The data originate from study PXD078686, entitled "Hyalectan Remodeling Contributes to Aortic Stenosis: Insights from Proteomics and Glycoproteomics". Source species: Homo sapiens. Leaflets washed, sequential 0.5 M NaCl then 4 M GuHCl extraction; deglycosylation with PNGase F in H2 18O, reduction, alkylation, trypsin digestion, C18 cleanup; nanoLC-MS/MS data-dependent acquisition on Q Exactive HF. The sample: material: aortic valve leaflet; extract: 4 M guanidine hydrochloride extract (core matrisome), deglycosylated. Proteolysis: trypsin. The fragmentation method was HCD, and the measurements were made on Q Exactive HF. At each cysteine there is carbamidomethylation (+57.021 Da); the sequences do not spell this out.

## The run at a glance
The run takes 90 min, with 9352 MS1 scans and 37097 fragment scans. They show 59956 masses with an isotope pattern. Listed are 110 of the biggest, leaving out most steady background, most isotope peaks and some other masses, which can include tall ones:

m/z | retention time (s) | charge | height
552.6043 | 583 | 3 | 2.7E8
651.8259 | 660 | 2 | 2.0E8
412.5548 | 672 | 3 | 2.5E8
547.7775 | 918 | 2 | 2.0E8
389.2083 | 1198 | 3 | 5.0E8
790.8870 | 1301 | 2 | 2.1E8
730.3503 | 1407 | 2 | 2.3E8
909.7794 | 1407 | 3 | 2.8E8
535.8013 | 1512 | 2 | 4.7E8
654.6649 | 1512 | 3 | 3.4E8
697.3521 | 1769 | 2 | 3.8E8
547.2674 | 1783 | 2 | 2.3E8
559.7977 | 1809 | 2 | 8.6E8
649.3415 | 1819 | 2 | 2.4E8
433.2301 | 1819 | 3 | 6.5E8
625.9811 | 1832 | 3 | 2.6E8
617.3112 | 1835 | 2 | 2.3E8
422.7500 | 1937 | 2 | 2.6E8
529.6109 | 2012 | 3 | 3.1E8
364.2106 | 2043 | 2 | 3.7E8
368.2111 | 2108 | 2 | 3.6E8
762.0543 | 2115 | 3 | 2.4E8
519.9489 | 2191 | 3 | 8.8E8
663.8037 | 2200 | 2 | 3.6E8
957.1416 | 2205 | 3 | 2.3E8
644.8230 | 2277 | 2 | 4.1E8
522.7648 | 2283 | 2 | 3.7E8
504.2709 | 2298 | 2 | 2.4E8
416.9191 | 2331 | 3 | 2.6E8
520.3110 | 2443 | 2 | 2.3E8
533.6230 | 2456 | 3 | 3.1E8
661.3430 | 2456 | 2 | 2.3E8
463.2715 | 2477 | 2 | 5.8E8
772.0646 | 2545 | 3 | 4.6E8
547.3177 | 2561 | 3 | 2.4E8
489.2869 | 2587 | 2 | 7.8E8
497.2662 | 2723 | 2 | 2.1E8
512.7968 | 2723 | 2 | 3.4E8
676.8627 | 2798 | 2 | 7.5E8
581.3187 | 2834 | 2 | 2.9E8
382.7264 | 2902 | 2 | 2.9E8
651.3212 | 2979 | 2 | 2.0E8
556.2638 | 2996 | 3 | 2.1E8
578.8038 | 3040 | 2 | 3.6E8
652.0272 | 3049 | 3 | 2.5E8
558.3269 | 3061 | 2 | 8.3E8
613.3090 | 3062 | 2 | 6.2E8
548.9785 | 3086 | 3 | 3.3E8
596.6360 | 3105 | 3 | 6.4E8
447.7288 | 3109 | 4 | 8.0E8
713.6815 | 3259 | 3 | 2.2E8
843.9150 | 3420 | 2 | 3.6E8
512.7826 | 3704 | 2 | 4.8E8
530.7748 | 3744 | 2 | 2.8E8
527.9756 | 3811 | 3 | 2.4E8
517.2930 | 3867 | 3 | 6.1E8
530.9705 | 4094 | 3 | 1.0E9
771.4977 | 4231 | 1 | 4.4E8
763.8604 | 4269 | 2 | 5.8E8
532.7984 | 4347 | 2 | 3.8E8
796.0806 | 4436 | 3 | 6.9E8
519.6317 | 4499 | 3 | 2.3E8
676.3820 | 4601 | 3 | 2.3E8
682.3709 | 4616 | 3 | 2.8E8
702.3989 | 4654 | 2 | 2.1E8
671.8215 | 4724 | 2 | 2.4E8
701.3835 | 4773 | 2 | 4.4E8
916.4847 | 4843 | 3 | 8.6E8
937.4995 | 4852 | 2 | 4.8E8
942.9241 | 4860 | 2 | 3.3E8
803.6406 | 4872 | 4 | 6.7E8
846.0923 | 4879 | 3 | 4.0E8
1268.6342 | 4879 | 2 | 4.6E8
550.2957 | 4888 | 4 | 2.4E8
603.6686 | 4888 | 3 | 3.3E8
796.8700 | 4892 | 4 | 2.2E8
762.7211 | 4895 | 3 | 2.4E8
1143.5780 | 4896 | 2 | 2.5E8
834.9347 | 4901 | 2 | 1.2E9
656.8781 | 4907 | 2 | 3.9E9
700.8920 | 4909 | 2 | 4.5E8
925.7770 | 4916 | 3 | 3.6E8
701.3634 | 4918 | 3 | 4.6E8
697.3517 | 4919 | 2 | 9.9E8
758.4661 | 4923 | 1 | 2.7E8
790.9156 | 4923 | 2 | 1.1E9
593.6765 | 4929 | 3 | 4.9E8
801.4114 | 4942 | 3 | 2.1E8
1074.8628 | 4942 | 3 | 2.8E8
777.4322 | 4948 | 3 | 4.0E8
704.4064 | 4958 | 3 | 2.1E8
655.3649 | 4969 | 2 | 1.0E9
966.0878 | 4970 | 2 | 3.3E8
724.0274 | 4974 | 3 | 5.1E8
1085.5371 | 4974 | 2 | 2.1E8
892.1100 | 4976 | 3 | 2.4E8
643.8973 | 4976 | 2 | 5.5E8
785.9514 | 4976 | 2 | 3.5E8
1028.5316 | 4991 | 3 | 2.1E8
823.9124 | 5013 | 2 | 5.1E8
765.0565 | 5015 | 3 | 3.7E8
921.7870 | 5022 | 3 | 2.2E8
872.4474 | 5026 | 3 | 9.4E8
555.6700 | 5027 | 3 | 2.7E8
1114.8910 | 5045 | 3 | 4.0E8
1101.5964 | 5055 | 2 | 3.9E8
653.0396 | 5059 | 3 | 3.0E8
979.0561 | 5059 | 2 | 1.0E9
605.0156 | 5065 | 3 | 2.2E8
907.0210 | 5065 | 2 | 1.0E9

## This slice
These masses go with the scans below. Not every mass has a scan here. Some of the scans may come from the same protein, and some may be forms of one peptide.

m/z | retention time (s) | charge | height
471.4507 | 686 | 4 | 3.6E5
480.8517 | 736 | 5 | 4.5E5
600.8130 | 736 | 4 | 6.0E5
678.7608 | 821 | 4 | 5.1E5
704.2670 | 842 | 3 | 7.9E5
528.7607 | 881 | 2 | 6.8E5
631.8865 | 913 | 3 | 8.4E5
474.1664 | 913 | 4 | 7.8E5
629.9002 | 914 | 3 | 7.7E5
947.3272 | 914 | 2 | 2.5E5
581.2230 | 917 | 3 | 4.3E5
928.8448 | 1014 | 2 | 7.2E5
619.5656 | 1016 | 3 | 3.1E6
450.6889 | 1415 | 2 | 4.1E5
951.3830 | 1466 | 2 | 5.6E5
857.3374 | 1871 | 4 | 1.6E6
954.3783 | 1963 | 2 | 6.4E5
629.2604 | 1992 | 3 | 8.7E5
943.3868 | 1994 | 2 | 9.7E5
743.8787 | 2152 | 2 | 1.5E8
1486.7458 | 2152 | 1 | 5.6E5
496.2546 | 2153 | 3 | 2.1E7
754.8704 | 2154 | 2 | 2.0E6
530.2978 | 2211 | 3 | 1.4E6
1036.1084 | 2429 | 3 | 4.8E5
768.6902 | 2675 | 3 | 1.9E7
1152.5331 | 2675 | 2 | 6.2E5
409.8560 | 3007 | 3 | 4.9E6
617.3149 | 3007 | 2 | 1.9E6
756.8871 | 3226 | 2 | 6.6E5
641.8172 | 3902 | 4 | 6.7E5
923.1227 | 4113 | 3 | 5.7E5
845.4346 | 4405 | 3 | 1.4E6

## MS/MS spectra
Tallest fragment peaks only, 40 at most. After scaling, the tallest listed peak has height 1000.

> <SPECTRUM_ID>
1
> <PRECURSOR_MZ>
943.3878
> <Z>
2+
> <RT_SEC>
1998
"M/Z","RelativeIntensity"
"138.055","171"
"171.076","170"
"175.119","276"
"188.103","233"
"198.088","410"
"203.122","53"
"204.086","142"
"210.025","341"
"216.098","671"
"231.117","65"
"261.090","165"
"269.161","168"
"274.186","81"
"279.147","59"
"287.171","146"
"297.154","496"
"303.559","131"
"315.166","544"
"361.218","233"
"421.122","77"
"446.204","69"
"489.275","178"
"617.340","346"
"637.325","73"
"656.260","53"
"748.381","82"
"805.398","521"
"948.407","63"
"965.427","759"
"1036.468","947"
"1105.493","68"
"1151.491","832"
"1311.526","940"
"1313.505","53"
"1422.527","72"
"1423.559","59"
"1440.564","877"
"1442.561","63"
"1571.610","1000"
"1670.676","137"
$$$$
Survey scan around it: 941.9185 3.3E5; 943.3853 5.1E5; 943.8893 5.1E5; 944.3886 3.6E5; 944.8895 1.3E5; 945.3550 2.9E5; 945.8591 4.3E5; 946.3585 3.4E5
Peak labels: y1 175.119, y2 274.186, y3 361.218, y4 489.275, y5 617.340, y6 748.381, y7 805.398, y8 965.427, y9 1036.468, y10 1151.491, y11 1311.526, y11²⁺ 656.260, y12 1440.564, y13 1571.610, y14 1670.676, b2 216.098, b3 315.166, b4 446.204, y8-NH3 948.407, y12-NH3 1423.559, b2-H2O 198.088, b3-H2O 297.154, a2 188.103, a3 287.171, internal VM-CO 203.122, internal VM 231.117, internal ME 261.090, internal MEC 421.122
Sequence: NTVMECDACGMQQSVR
Posterior probability: 99%

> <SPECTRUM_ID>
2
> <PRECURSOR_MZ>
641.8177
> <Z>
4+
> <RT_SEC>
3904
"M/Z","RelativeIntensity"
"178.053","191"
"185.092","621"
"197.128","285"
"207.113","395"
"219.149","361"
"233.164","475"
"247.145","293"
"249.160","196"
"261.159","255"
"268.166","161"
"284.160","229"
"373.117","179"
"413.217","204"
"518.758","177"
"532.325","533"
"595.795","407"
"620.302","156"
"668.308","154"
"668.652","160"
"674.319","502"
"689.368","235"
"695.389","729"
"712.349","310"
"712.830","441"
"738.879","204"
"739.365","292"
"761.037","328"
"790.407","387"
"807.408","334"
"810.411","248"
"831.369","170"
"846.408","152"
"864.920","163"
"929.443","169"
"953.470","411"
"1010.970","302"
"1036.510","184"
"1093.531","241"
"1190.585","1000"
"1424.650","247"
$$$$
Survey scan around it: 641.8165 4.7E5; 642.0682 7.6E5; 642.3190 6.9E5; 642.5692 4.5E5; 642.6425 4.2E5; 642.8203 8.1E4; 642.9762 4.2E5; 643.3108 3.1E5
Peak labels: y4 532.325, y5 695.389, y6 810.411, y8 1036.510, y8²⁺ 518.758, y9 1093.531, y10 1190.585, y10²⁺ 595.795, y13²⁺ 738.879, y14²⁺ 807.408, y15²⁺ 864.920, y16²⁺ 929.443, y17²⁺ 1010.970, y17³⁺ 674.319, y19³⁺ 761.037, b2 185.092, b3 284.160, b4-H2O 413.217, b6-H2O 689.368, internal PV 197.128, internal VF-CO 219.149, internal FL-CO 233.164, internal VF 247.145, internal FL 261.159
Sequence: SPVFLYEDHTGKPGPEDYPLFR
Posterior probability: 99%

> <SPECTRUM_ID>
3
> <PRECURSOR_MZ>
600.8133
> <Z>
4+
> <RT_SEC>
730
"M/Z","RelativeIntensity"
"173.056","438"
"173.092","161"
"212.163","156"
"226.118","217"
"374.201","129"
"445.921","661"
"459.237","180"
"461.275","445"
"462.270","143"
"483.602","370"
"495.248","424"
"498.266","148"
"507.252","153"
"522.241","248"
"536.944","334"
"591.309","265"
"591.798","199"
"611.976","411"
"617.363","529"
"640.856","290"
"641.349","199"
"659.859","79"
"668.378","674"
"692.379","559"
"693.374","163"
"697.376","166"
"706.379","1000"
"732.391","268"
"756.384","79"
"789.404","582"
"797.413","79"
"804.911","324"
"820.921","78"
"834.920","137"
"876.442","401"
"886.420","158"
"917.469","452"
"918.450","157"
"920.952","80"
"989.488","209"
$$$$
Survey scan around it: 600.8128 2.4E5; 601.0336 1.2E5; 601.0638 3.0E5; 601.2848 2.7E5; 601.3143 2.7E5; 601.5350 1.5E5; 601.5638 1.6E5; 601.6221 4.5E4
Peak labels: y5 461.275, y7 617.363, y8 732.391, y9 789.404, y10 876.442, y11 989.488, y11²⁺ 495.248, b12²⁺ 640.856, b13²⁺ 706.379, b16²⁺ 834.920, b18²⁺ 920.952, b7-NH3 797.413, b13-H2O²⁺ 697.376
Sequence: TTTRPTRPKPSGMP(+15.99)SGN(+0.98)GVGTGVK
Posterior probability: 90%

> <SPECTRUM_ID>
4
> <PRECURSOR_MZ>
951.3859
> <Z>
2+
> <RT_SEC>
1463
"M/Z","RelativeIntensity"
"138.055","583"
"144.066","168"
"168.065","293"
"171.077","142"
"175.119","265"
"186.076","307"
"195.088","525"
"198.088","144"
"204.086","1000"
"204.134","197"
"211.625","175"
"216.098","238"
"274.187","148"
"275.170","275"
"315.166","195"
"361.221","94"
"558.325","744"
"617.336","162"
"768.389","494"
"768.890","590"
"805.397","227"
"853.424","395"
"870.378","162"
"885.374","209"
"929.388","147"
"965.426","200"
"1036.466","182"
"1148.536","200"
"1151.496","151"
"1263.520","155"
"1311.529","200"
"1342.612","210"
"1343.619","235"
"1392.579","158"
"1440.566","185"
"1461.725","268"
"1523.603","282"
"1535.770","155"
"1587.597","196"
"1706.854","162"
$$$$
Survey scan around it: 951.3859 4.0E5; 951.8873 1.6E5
Relative to scan 1, the neutral mass is about 16.00 Da heavier. Shared peaks include that scan's y3, y5, y7, y8, y9, y10, y11 and y12. Moved by the same mass: that scan's y13 to 1587.597.
Peak labels: y1 175.119, y2 274.187, y3 361.221, y5 617.336, y7 805.397, y8 965.426, y9 1036.466, y10 1151.496, y11 1311.529, y12 1440.566, y13 1587.597, b2 216.098, b3 315.166, y13-CH4SO 1523.603, b2-H2O 198.088
Sequence: NTVM(+15.99)ECDACGMQQSVR
Posterior probability: 99%

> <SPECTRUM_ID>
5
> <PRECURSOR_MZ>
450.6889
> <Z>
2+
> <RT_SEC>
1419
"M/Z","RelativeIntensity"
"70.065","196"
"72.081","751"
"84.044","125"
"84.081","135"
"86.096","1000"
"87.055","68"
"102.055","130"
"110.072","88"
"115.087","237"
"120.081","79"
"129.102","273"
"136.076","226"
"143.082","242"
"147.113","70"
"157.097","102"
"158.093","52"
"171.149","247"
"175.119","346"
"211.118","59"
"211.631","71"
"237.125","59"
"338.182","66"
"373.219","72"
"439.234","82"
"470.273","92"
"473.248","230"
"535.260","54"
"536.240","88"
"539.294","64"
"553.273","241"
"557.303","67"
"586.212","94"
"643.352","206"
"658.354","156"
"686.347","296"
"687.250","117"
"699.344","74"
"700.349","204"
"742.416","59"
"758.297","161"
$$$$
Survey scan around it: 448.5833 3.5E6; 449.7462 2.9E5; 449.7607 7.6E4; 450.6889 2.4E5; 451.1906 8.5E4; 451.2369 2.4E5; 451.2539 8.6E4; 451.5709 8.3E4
Peak labels: -
Sequence: unknown

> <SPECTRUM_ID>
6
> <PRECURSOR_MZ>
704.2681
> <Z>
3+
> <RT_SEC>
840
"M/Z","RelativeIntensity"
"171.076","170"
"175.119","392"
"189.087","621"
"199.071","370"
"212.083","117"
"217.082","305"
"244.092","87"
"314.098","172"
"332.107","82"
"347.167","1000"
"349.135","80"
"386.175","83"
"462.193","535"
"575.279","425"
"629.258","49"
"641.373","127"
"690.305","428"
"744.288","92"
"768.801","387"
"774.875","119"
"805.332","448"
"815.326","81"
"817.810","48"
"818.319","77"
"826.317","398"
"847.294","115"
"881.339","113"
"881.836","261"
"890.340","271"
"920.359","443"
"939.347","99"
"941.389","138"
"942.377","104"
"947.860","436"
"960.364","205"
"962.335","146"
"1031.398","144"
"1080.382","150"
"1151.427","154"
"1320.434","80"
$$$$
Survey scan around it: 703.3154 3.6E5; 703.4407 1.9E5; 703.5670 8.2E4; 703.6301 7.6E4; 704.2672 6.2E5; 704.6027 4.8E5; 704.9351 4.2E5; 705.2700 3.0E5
Peak labels: y1 175.119, y3 347.167, y4 462.193, y5 575.279, y6 690.305, y7 805.332, y8 920.359, y9 1080.382, y10 1151.427, y14²⁺ 768.801, y15²⁺ 826.317, y16²⁺ 890.340, y17²⁺ 947.860, b2 217.082, b3 332.107, b9 960.364, b10 1031.398, y15-NH3²⁺ 817.810, y16-H2O²⁺ 881.339, y16-NH3²⁺ 881.836, y17-NH3²⁺ 939.347, b2-H2O 199.071, b3-H2O 314.098, a2 189.087, internal DQ 244.092, internal DGRG 386.175
Sequence: DTDQDGRGDACDDDIDGDR
Posterior probability: 99%

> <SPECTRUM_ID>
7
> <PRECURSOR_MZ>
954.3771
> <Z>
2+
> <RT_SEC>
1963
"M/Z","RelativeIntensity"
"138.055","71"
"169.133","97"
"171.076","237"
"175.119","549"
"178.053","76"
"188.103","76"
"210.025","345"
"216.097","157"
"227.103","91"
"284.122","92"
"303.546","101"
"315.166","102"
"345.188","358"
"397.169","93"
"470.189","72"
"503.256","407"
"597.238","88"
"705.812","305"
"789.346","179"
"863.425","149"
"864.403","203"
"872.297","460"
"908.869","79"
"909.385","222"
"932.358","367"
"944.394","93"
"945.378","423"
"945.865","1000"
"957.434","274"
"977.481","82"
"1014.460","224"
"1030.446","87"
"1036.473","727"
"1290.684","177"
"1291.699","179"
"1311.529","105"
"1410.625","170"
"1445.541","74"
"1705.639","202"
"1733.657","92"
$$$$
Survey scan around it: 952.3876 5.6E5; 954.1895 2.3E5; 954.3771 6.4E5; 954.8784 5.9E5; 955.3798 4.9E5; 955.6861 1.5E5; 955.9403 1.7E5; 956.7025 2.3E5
Peak labels: -
Sequence: not identified

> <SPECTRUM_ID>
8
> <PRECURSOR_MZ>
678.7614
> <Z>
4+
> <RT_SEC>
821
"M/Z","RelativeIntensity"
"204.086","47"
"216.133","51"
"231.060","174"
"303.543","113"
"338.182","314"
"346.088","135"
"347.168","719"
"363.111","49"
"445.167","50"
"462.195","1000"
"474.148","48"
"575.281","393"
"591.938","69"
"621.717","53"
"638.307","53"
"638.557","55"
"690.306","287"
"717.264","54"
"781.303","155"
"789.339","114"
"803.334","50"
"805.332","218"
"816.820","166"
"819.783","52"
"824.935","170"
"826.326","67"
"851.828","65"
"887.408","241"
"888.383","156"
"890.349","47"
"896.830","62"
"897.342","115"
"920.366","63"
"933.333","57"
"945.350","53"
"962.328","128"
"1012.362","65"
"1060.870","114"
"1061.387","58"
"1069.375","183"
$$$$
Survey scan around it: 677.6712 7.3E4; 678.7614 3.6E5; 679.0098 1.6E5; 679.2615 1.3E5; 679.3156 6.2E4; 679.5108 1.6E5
Relative to scan 6, the neutral mass is about 601.23 Da heavier. Recurring here: scan 6's y3, y4, y5, y6, y7, y8, y15²⁺ and y16²⁺. Moved by the same mass: scan 6's b3 to 933.333 (b8 here).
Peak labels: y3 347.168, y4 462.195, y5 575.281, y6 690.306, y7 805.332, y8 920.366, y15²⁺ 826.326, y16²⁺ 890.349, b2 231.060, b3 346.088, b4 474.148, b6 717.264, b8 933.333, b9 1061.387, b14²⁺ 781.303, b15²⁺ 816.820, b16²⁺ 896.830, b19²⁺ 1069.375, y4-NH3 445.167, b17-H2O²⁺ 945.350, b19-NH3²⁺ 1060.870
Sequence: N(+0.98)DDQKDTDQDGRGDACDDDIDGDR
Posterior probability: 98%

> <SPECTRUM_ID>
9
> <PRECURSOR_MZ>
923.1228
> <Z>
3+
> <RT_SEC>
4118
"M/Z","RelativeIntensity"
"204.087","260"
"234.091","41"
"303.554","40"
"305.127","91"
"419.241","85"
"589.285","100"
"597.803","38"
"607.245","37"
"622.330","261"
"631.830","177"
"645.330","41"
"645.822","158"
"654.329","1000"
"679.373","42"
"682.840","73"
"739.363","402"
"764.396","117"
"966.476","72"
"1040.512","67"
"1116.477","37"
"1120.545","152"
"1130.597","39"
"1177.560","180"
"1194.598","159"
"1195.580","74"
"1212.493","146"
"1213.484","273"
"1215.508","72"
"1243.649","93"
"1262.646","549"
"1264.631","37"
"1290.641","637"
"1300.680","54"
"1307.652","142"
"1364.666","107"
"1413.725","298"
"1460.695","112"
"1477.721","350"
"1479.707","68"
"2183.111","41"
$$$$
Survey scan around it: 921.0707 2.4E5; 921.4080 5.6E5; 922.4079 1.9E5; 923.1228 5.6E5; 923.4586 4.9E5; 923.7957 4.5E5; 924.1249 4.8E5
Peak labels: y3 419.241, y5 679.373, y10 1194.598, y10²⁺ 597.803, y11 1307.652, y11²⁺ 654.329, y12 1364.666, y12²⁺ 682.840, y13 1477.721, y13²⁺ 739.363, b8 764.396, b12 1120.545, b13 1177.560, b13²⁺ 589.285, b14 1290.641, b14²⁺ 645.822, b16 1460.695, y10-CH4SO 1130.597, y11-CH4SO 1243.649, y11-CH4SO²⁺ 622.330, y11-H2O²⁺ 645.330, y12-CH4SO 1300.680, y13-CH4SO 1413.725, a14 1262.646
Sequence: GPP(+15.99)GRP(+15.99)GLP(+15.99)GADGLP(+15.99)GP(+15.99)P(+15.99)GTMLM(+15.99)LPFR
Posterior probability: 20%
Other candidates: GPP(+15.99)GRP(+15.99)GLP(+15.99)GADGLP(+15.99)GP(+15.99)PGTM(+15.99)LM(+15.99)LPFR [10%]

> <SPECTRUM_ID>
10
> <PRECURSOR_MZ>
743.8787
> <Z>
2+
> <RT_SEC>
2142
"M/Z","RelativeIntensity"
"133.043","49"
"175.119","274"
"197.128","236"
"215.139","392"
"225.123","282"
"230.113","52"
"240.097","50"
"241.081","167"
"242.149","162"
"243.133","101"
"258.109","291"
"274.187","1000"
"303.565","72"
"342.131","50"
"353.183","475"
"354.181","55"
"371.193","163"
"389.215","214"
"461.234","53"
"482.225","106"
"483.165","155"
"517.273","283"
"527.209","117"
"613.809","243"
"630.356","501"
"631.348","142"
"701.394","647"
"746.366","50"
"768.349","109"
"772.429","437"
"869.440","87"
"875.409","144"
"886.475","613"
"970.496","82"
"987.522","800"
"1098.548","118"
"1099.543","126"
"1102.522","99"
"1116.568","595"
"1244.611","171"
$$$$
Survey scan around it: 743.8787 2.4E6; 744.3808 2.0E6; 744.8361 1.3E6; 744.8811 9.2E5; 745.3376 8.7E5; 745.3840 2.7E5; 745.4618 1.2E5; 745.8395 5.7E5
Peak labels: y1 175.119, y2 274.187, y3 389.215, y4 517.273, y5 630.356, y6 701.394, y7 772.429, y8 886.475, y9 987.522, y10 1116.568, y11 1244.611, b2 243.133, b3 371.193, b9 970.496, b10 1098.548, y8-NH3 869.440, y10-NH3 1099.543, y11-H2O²⁺ 613.809, b2-H2O 225.123, b3-H2O 353.183, b4-H2O 482.225, b7-H2O 768.349, a2 215.139, internal QE-CO 230.113, internal QE-H2O 240.097, internal LQ 242.149, internal QE 258.109
Sequence: ELQETNAALQDVR
Posterior probability: 99%

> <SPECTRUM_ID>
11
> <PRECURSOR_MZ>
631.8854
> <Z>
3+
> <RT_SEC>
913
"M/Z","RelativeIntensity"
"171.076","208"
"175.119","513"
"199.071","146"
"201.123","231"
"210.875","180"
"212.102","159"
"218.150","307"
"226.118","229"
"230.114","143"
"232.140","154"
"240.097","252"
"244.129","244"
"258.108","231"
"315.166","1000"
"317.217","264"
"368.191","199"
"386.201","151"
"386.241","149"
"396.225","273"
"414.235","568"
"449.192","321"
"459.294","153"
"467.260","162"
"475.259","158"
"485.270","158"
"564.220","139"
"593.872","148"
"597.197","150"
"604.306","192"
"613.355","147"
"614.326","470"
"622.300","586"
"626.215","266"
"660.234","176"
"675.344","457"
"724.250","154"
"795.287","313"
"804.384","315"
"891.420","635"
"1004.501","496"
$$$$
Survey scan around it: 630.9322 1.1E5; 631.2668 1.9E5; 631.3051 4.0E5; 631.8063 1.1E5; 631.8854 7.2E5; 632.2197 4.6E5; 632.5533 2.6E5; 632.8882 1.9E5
Peak labels: y1 175.119, y3 449.192, y4 564.220, y5 724.250, y6 795.287, y10²⁺ 660.234, y14³⁺ 593.872, b2-NH3 199.071, p-NH3³⁺ 626.215
Sequence: NTDEDKWGDACDNCR and a calcium ion in place of two protons (+37.947 Da), position not fixed by the fragments
Posterior probability: 40%

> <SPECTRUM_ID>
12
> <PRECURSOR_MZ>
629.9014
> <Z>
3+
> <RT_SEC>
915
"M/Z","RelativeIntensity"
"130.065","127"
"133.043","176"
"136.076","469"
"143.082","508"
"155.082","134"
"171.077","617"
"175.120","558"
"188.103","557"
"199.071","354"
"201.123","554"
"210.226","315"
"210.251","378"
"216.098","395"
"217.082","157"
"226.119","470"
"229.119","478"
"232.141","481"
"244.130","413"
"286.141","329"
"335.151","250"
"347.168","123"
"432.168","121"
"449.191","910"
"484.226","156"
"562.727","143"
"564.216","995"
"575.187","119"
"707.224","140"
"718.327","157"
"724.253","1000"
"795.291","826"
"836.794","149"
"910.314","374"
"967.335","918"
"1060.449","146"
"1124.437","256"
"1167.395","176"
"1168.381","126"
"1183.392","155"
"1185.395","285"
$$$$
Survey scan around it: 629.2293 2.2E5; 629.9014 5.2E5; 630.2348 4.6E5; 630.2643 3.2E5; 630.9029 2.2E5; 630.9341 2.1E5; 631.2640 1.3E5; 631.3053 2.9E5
Peak labels: y1 175.120, y2 335.151, y3 449.191, y4 564.216, y5 724.253, y6 795.291, y7 910.314, y8 967.335, y9 1185.395, y13²⁺ 836.794, b2 216.098, b5 575.187, y3-NH3 432.168, y5-NH3 707.224, y9-H2O 1167.395, y9-NH3 1168.381, b2-NH3 199.071, a2 188.103, internal TD 217.082, internal DK 244.130, imm(C(cam)) 133.043
Sequence: NTDEDKW(+31.99)GDACDNCR
Posterior probability: 90%

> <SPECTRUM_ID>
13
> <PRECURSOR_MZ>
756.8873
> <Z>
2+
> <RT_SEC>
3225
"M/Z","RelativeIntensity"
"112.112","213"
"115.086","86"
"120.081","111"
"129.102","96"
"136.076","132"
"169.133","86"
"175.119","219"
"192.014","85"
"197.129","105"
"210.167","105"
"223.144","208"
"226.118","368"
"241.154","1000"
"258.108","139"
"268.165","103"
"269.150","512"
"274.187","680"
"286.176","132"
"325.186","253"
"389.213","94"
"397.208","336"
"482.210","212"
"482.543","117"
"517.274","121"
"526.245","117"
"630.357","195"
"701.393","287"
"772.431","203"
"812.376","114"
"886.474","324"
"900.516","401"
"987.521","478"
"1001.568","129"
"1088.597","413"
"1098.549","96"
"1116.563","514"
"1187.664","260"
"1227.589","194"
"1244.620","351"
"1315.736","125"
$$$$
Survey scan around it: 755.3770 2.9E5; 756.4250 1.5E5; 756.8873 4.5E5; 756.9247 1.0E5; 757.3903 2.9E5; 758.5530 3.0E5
Relative to scan 10, the neutral mass is about 26.02 Da heavier. Recurring here: scan 10's y4, y5, y6, y7, y8, y9, y10 and y11. Moved by the same mass: scan 10's b2 to 269.150, b3 to 397.208.
Peak labels: y1 175.119, y2 274.187, y3 389.213, y4 517.274, y5 630.357, y6 701.393, y7 772.431, y8 886.474, y9 987.521, y10 1116.563, y11 1244.620, b2 269.150, b3 397.208, b4 526.245, b7 812.376, y10-H2O 1098.549, y11-NH3 1227.589, a2 241.154, internal QE 258.108
Sequence: (+26.02)-ELQETNAALQDVR
Posterior probability: 90%

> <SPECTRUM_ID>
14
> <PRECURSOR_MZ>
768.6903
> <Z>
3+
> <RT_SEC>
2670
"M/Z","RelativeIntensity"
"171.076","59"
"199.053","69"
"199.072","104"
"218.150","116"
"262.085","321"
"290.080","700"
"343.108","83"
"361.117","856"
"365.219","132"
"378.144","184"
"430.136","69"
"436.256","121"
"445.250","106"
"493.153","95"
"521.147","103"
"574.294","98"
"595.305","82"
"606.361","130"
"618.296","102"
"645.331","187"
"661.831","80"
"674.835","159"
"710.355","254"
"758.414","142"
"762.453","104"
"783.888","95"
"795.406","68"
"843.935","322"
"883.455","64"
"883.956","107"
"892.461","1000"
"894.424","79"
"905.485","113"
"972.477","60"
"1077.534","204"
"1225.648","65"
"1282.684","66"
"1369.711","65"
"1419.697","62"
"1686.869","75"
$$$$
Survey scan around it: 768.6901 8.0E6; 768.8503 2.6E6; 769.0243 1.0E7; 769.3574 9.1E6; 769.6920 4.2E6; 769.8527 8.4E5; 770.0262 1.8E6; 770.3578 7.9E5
Peak labels: y2 218.150, y3 365.219, y4 436.256, y6 606.361, y8 762.453, y13 1282.684, y14 1369.711, y16²⁺ 795.406, y17 1686.869, y17²⁺ 843.935, y18²⁺ 892.461, y19²⁺ 972.477, b2 290.080, b3 361.117, b4 521.147, y18-H2O²⁺ 883.455, y18-NH3²⁺ 883.956, b3-H2O 343.108, a2 262.085, a4 493.153
Sequence: CEACPPGYSGPTHQGVGLAFAK
Posterior probability: 99%

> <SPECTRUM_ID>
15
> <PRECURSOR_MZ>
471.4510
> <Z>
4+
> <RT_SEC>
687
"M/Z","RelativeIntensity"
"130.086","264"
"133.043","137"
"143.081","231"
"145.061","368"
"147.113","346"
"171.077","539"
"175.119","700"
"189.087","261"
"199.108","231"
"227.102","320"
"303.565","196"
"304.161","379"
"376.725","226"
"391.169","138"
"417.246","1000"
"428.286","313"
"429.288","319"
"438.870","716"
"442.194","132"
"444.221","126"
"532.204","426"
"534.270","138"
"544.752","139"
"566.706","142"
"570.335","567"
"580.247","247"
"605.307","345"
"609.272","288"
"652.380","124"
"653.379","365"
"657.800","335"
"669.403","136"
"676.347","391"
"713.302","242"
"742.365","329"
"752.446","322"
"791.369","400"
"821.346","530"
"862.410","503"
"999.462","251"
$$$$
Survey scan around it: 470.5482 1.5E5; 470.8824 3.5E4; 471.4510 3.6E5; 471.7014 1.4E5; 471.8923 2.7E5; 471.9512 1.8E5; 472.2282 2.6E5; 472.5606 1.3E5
Peak labels: y1 175.119, y2 304.161, y3 417.246, y5 676.347, y6 791.369, y7 862.410, y8 999.462, y11²⁺ 713.302, y13²⁺ 821.346, y14³⁺ 580.247, b2 145.061, imm(C(cam)) 133.043
Sequence: GSPSECHEHADCVLER
Posterior probability: 99%

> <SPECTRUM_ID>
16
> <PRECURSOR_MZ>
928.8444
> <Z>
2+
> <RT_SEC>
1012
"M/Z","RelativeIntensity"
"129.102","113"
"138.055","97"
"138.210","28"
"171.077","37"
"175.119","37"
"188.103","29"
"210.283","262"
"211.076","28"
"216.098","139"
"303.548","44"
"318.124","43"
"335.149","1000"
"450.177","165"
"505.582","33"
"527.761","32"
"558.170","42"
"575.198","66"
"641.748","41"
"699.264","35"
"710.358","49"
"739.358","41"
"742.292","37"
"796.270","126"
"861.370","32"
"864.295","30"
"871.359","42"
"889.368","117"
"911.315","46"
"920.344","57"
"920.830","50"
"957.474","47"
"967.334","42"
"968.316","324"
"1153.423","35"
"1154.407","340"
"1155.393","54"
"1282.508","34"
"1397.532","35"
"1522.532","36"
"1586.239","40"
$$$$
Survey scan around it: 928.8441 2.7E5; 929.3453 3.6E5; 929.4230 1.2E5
Compared with scan 12, this peptide measures about 31.01 Da lighter. Shared peaks include scan 12's b2, b5, y1 and y2. Moved by the same mass: that scan's y9 to 1154.407.
Peak labels: y1 175.119, y2 335.149, y3 450.177, y6 796.270, y7 911.315, y8 968.316, y9 1154.407, y10 1282.508, y10²⁺ 641.748, y11 1397.532, y11²⁺ 699.264, b2 216.098, b5 575.198, b7 889.368, b13 1522.532, y2-NH3 318.124, b5-NH3 558.170, b7-H2O 871.359, a2 188.103, a7 861.370, p-NH3²⁺ 920.344
Sequence: NTDEDKWGDACDN(+0.98)CR
Posterior probability: 99%

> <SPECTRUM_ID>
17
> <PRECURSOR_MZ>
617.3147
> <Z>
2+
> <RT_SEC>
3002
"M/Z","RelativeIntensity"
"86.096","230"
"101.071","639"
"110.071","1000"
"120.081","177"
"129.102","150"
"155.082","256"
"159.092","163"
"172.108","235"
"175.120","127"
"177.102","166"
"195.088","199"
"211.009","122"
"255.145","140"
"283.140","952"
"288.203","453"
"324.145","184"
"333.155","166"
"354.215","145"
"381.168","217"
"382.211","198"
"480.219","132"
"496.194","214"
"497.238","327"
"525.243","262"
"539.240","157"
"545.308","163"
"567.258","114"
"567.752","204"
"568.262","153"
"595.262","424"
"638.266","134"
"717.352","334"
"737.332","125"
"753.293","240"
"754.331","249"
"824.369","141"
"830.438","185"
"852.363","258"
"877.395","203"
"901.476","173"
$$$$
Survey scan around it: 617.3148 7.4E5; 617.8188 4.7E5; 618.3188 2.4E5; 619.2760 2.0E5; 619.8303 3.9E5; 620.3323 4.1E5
Peak labels: y1 175.120, y2 288.203, y5 545.308, y7 717.352, y8 830.438, y9 901.476, b3 333.155, a2 177.102, imm(L/I) 86.096, imm(Q) 101.071, imm(F) 120.081
Sequence: GFQALGDAADIR
Posterior probability: 99%

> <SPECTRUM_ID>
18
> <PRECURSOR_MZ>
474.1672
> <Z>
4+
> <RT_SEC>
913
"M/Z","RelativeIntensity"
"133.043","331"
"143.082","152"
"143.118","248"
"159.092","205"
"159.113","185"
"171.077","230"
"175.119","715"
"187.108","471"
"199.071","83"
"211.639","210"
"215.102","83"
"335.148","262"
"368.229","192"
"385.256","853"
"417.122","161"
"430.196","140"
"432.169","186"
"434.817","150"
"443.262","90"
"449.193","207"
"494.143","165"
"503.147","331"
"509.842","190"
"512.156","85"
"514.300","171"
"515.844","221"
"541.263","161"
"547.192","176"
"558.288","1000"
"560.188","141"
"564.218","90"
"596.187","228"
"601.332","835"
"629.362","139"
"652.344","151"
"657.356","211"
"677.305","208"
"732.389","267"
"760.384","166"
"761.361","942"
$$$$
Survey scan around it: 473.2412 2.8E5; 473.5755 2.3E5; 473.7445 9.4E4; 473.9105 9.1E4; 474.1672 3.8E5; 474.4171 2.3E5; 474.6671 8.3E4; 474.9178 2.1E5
Against scan 12, this peptide measures about 5.96 Da heavier. The peaks in common include that scan's y1, y2, y3 and y4.
Peak labels: y1 175.119, y2 335.148, y3 449.193, y4 564.218, y8²⁺ 503.147, y9²⁺ 596.187, y13³⁺ 560.188, y3-NH3 432.169, y4-NH3 547.192, y8-H2O²⁺ 494.143, b2-NH3 199.071, imm(C(cam)) 133.043, imm(W) 159.092
Sequence: NTDEDKWGDACDNCR with a calcium ion in place of two protons (+37.947 Da); the site is not settled
Posterior probability: 90%

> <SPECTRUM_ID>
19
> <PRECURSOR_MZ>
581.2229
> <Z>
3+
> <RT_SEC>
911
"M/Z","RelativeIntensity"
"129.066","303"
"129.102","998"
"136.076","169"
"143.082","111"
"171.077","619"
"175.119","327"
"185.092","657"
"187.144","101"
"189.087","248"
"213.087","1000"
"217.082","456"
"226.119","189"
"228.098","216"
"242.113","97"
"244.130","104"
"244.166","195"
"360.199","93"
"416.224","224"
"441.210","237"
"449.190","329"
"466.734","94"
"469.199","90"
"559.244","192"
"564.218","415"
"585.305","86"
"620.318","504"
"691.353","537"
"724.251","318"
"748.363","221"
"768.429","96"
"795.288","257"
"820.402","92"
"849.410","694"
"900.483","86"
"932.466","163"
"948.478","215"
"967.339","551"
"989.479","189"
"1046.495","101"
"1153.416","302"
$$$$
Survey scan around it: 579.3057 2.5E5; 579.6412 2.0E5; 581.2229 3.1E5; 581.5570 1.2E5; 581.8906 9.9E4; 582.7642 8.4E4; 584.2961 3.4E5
Compared with scan 12, this peptide measures about 146.04 Da lighter. Recurring here: scan 12's y1, y3, y4, y5, y6 and y8.
Peak labels: y1 175.119, y3 449.190, y4 564.218, y5 724.251, y6 795.288, y8 967.339, y9 1153.416, b2 217.082, a2 189.087
Sequence: TDEDKWGDACDNCR
Posterior probability: 99%

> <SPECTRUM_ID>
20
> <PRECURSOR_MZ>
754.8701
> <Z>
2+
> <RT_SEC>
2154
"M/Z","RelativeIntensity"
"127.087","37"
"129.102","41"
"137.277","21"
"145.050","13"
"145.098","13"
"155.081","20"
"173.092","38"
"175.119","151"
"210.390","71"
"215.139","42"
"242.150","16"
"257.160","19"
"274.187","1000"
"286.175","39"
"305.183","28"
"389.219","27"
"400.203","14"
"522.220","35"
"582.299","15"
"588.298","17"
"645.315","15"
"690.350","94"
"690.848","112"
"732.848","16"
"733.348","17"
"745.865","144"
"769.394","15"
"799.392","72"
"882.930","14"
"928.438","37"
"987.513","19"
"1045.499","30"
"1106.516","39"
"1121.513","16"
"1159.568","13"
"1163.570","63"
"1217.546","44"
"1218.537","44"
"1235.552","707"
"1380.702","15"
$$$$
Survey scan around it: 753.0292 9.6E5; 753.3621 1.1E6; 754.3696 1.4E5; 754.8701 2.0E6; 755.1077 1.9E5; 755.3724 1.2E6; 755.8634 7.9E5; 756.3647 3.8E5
Peak labels: -
Sequence: no confident match

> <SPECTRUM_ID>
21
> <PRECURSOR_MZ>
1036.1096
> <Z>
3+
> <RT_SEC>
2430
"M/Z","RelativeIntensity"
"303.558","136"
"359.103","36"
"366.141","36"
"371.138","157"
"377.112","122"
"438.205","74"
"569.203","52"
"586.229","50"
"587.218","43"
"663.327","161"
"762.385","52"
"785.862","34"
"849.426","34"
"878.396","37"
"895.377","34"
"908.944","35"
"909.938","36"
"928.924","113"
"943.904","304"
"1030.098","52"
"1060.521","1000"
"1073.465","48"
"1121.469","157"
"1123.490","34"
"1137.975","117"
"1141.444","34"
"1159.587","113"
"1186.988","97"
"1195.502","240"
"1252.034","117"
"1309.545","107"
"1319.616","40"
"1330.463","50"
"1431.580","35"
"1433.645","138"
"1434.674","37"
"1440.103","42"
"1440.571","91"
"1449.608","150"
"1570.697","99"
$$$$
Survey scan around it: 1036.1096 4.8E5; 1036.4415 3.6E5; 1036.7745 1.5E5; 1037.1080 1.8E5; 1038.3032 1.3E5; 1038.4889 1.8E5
Peak labels: y5 663.327, y6 762.385, y7 849.426, y9 1060.521, y10 1159.587, y11 1319.616, y12 1433.645, y13 1570.697, y13²⁺ 785.862, y15²⁺ 878.396, y16²⁺ 928.924, y18²⁺ 1073.465, y19²⁺ 1137.975, y20²⁺ 1195.502, y21²⁺ 1252.034, y22²⁺ 1309.545, y24²⁺ 1440.103, y20-NH3²⁺ 1186.988, y24-NH3²⁺ 1431.580, b3-NH3 371.138, b5-H2O 586.229, b5-NH3 587.218, p-H2O³⁺ 1030.098, internal CTD-H2O 359.103, internal CTD 377.112
Sequence: QVCTDIN(+0.98)ECETGQHNCVPNSVCINTR
Posterior probability: 99%

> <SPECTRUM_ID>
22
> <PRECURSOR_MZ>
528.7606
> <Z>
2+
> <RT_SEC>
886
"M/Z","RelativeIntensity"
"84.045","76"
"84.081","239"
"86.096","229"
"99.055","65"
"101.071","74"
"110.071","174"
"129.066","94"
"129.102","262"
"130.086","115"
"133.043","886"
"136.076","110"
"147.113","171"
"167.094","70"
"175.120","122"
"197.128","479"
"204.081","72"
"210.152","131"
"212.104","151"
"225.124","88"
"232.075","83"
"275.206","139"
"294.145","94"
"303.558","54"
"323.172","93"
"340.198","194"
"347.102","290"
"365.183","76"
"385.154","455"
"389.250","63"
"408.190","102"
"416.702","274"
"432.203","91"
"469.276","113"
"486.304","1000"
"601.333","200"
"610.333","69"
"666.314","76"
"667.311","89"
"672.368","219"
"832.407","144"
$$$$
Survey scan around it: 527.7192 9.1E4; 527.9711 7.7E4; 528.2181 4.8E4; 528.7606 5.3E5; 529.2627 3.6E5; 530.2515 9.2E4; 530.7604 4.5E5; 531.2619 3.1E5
Peak labels: y1 147.113, y2 275.206, y3 389.250, y4 486.304, y5 601.333, y6 672.368, y7 832.407, y7²⁺ 416.702, b2 225.124, b3 385.154, y1-H2O 129.102, y1-NH3 130.086, y4-NH3 469.276, y7-NH3²⁺ 408.190, a1 84.045, a2 197.128, internal CA-CO 204.081, internal PN 212.104, internal CA 232.075, internal PNK 340.198, internal CAD 347.102, imm(K-NH3) 84.081, imm(L/I) 86.096, imm(Q) 101.071, imm(C(cam)) 133.043
Sequence: (-17.03)-QICADPNKK
Posterior probability: 99%

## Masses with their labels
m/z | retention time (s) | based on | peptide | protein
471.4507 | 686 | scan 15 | GSPSECHEHADCVLER | COMP
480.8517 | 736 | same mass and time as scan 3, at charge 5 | TTTRPTRPKPSGMP(+15.99)SGN(+0.98)GVGTGVK | ABI3BP (or a close relative)
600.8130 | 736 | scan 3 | TTTRPTRPKPSGMP(+15.99)SGN(+0.98)GVGTGVK | ABI3BP (or a close relative)
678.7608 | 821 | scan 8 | N(+0.98)DDQKDTDQDGRGDACDDDIDGDR | COMP
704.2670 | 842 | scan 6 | DTDQDGRGDACDDDIDGDR | COMP
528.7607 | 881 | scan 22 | (-17.03)-QICADPNKK | CCL18
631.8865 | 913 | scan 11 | NTDEDKWGDACDNCR plus a calcium ion in place of two protons (+37.947 Da), site not determined (only a guess) | COMP, if the peptide is right
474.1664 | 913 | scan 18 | NTDEDKWGDACDNCR with a calcium ion in place of two protons (+37.947 Da) (unlocalised) | COMP
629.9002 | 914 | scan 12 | NTDEDKW(+31.99)GDACDNCR | COMP
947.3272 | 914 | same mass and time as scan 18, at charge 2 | NTDEDKWGDACDNCR + a calcium ion in place of two protons (+37.947 Da) (site open) | COMP
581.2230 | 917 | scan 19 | TDEDKWGDACDNCR | COMP
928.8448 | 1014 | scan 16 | NTDEDKWGDACDN(+0.98)CR | COMP
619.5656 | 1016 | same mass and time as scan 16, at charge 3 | NTDEDKWGDACDN(+0.98)CR | COMP
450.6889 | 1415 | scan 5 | not assigned | -
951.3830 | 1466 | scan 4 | NTVM(+15.99)ECDACGMQQSVR | COMP
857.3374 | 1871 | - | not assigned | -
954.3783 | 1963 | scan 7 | not assigned | -
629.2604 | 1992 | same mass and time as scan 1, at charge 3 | NTVMECDACGMQQSVR | COMP
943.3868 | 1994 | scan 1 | NTVMECDACGMQQSVR | COMP
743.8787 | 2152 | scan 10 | ELQETNAALQDVR | COMP
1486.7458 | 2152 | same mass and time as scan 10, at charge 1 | ELQETNAALQDVR | COMP
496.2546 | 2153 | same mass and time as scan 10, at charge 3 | ELQETNAALQDVR | COMP
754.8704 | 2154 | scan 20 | not assigned | -
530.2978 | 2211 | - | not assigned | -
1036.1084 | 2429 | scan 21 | QVCTDIN(+0.98)ECETGQHNCVPNSVCINTR | COMP
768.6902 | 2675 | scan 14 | CEACPPGYSGPTHQGVGLAFAK | COMP
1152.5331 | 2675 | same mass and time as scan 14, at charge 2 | CEACPPGYSGPTHQGVGLAFAK | COMP
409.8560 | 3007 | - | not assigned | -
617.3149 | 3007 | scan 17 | GFQALGDAADIR | TIMP1
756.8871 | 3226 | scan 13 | (+26.02)-ELQETNAALQDVR | COMP
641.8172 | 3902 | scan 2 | SPVFLYEDHTGKPGPEDYPLFR | COL5A1
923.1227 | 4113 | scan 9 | GPP(+15.99)GRP(+15.99)GLP(+15.99)GADGLP(+15.99)GP(+15.99)P(+15.99)GTMLM(+15.99)LPFR (only a guess) | COL5A1 (or a close relative), if the peptide is right
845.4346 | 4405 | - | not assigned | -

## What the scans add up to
- Scans 1, 4, 6, 8, 10, 12, 13, 14, 15, 16, 18, 19 and 21: 9 peptides of Cartilage oligomeric matrix protein (COMP, P49747). These scans cover residues 37-49, 64-79, 151-172, 176-201, 232-247, 338-352 and 356-379 of its 757 residues. Scan 11 may belong here too.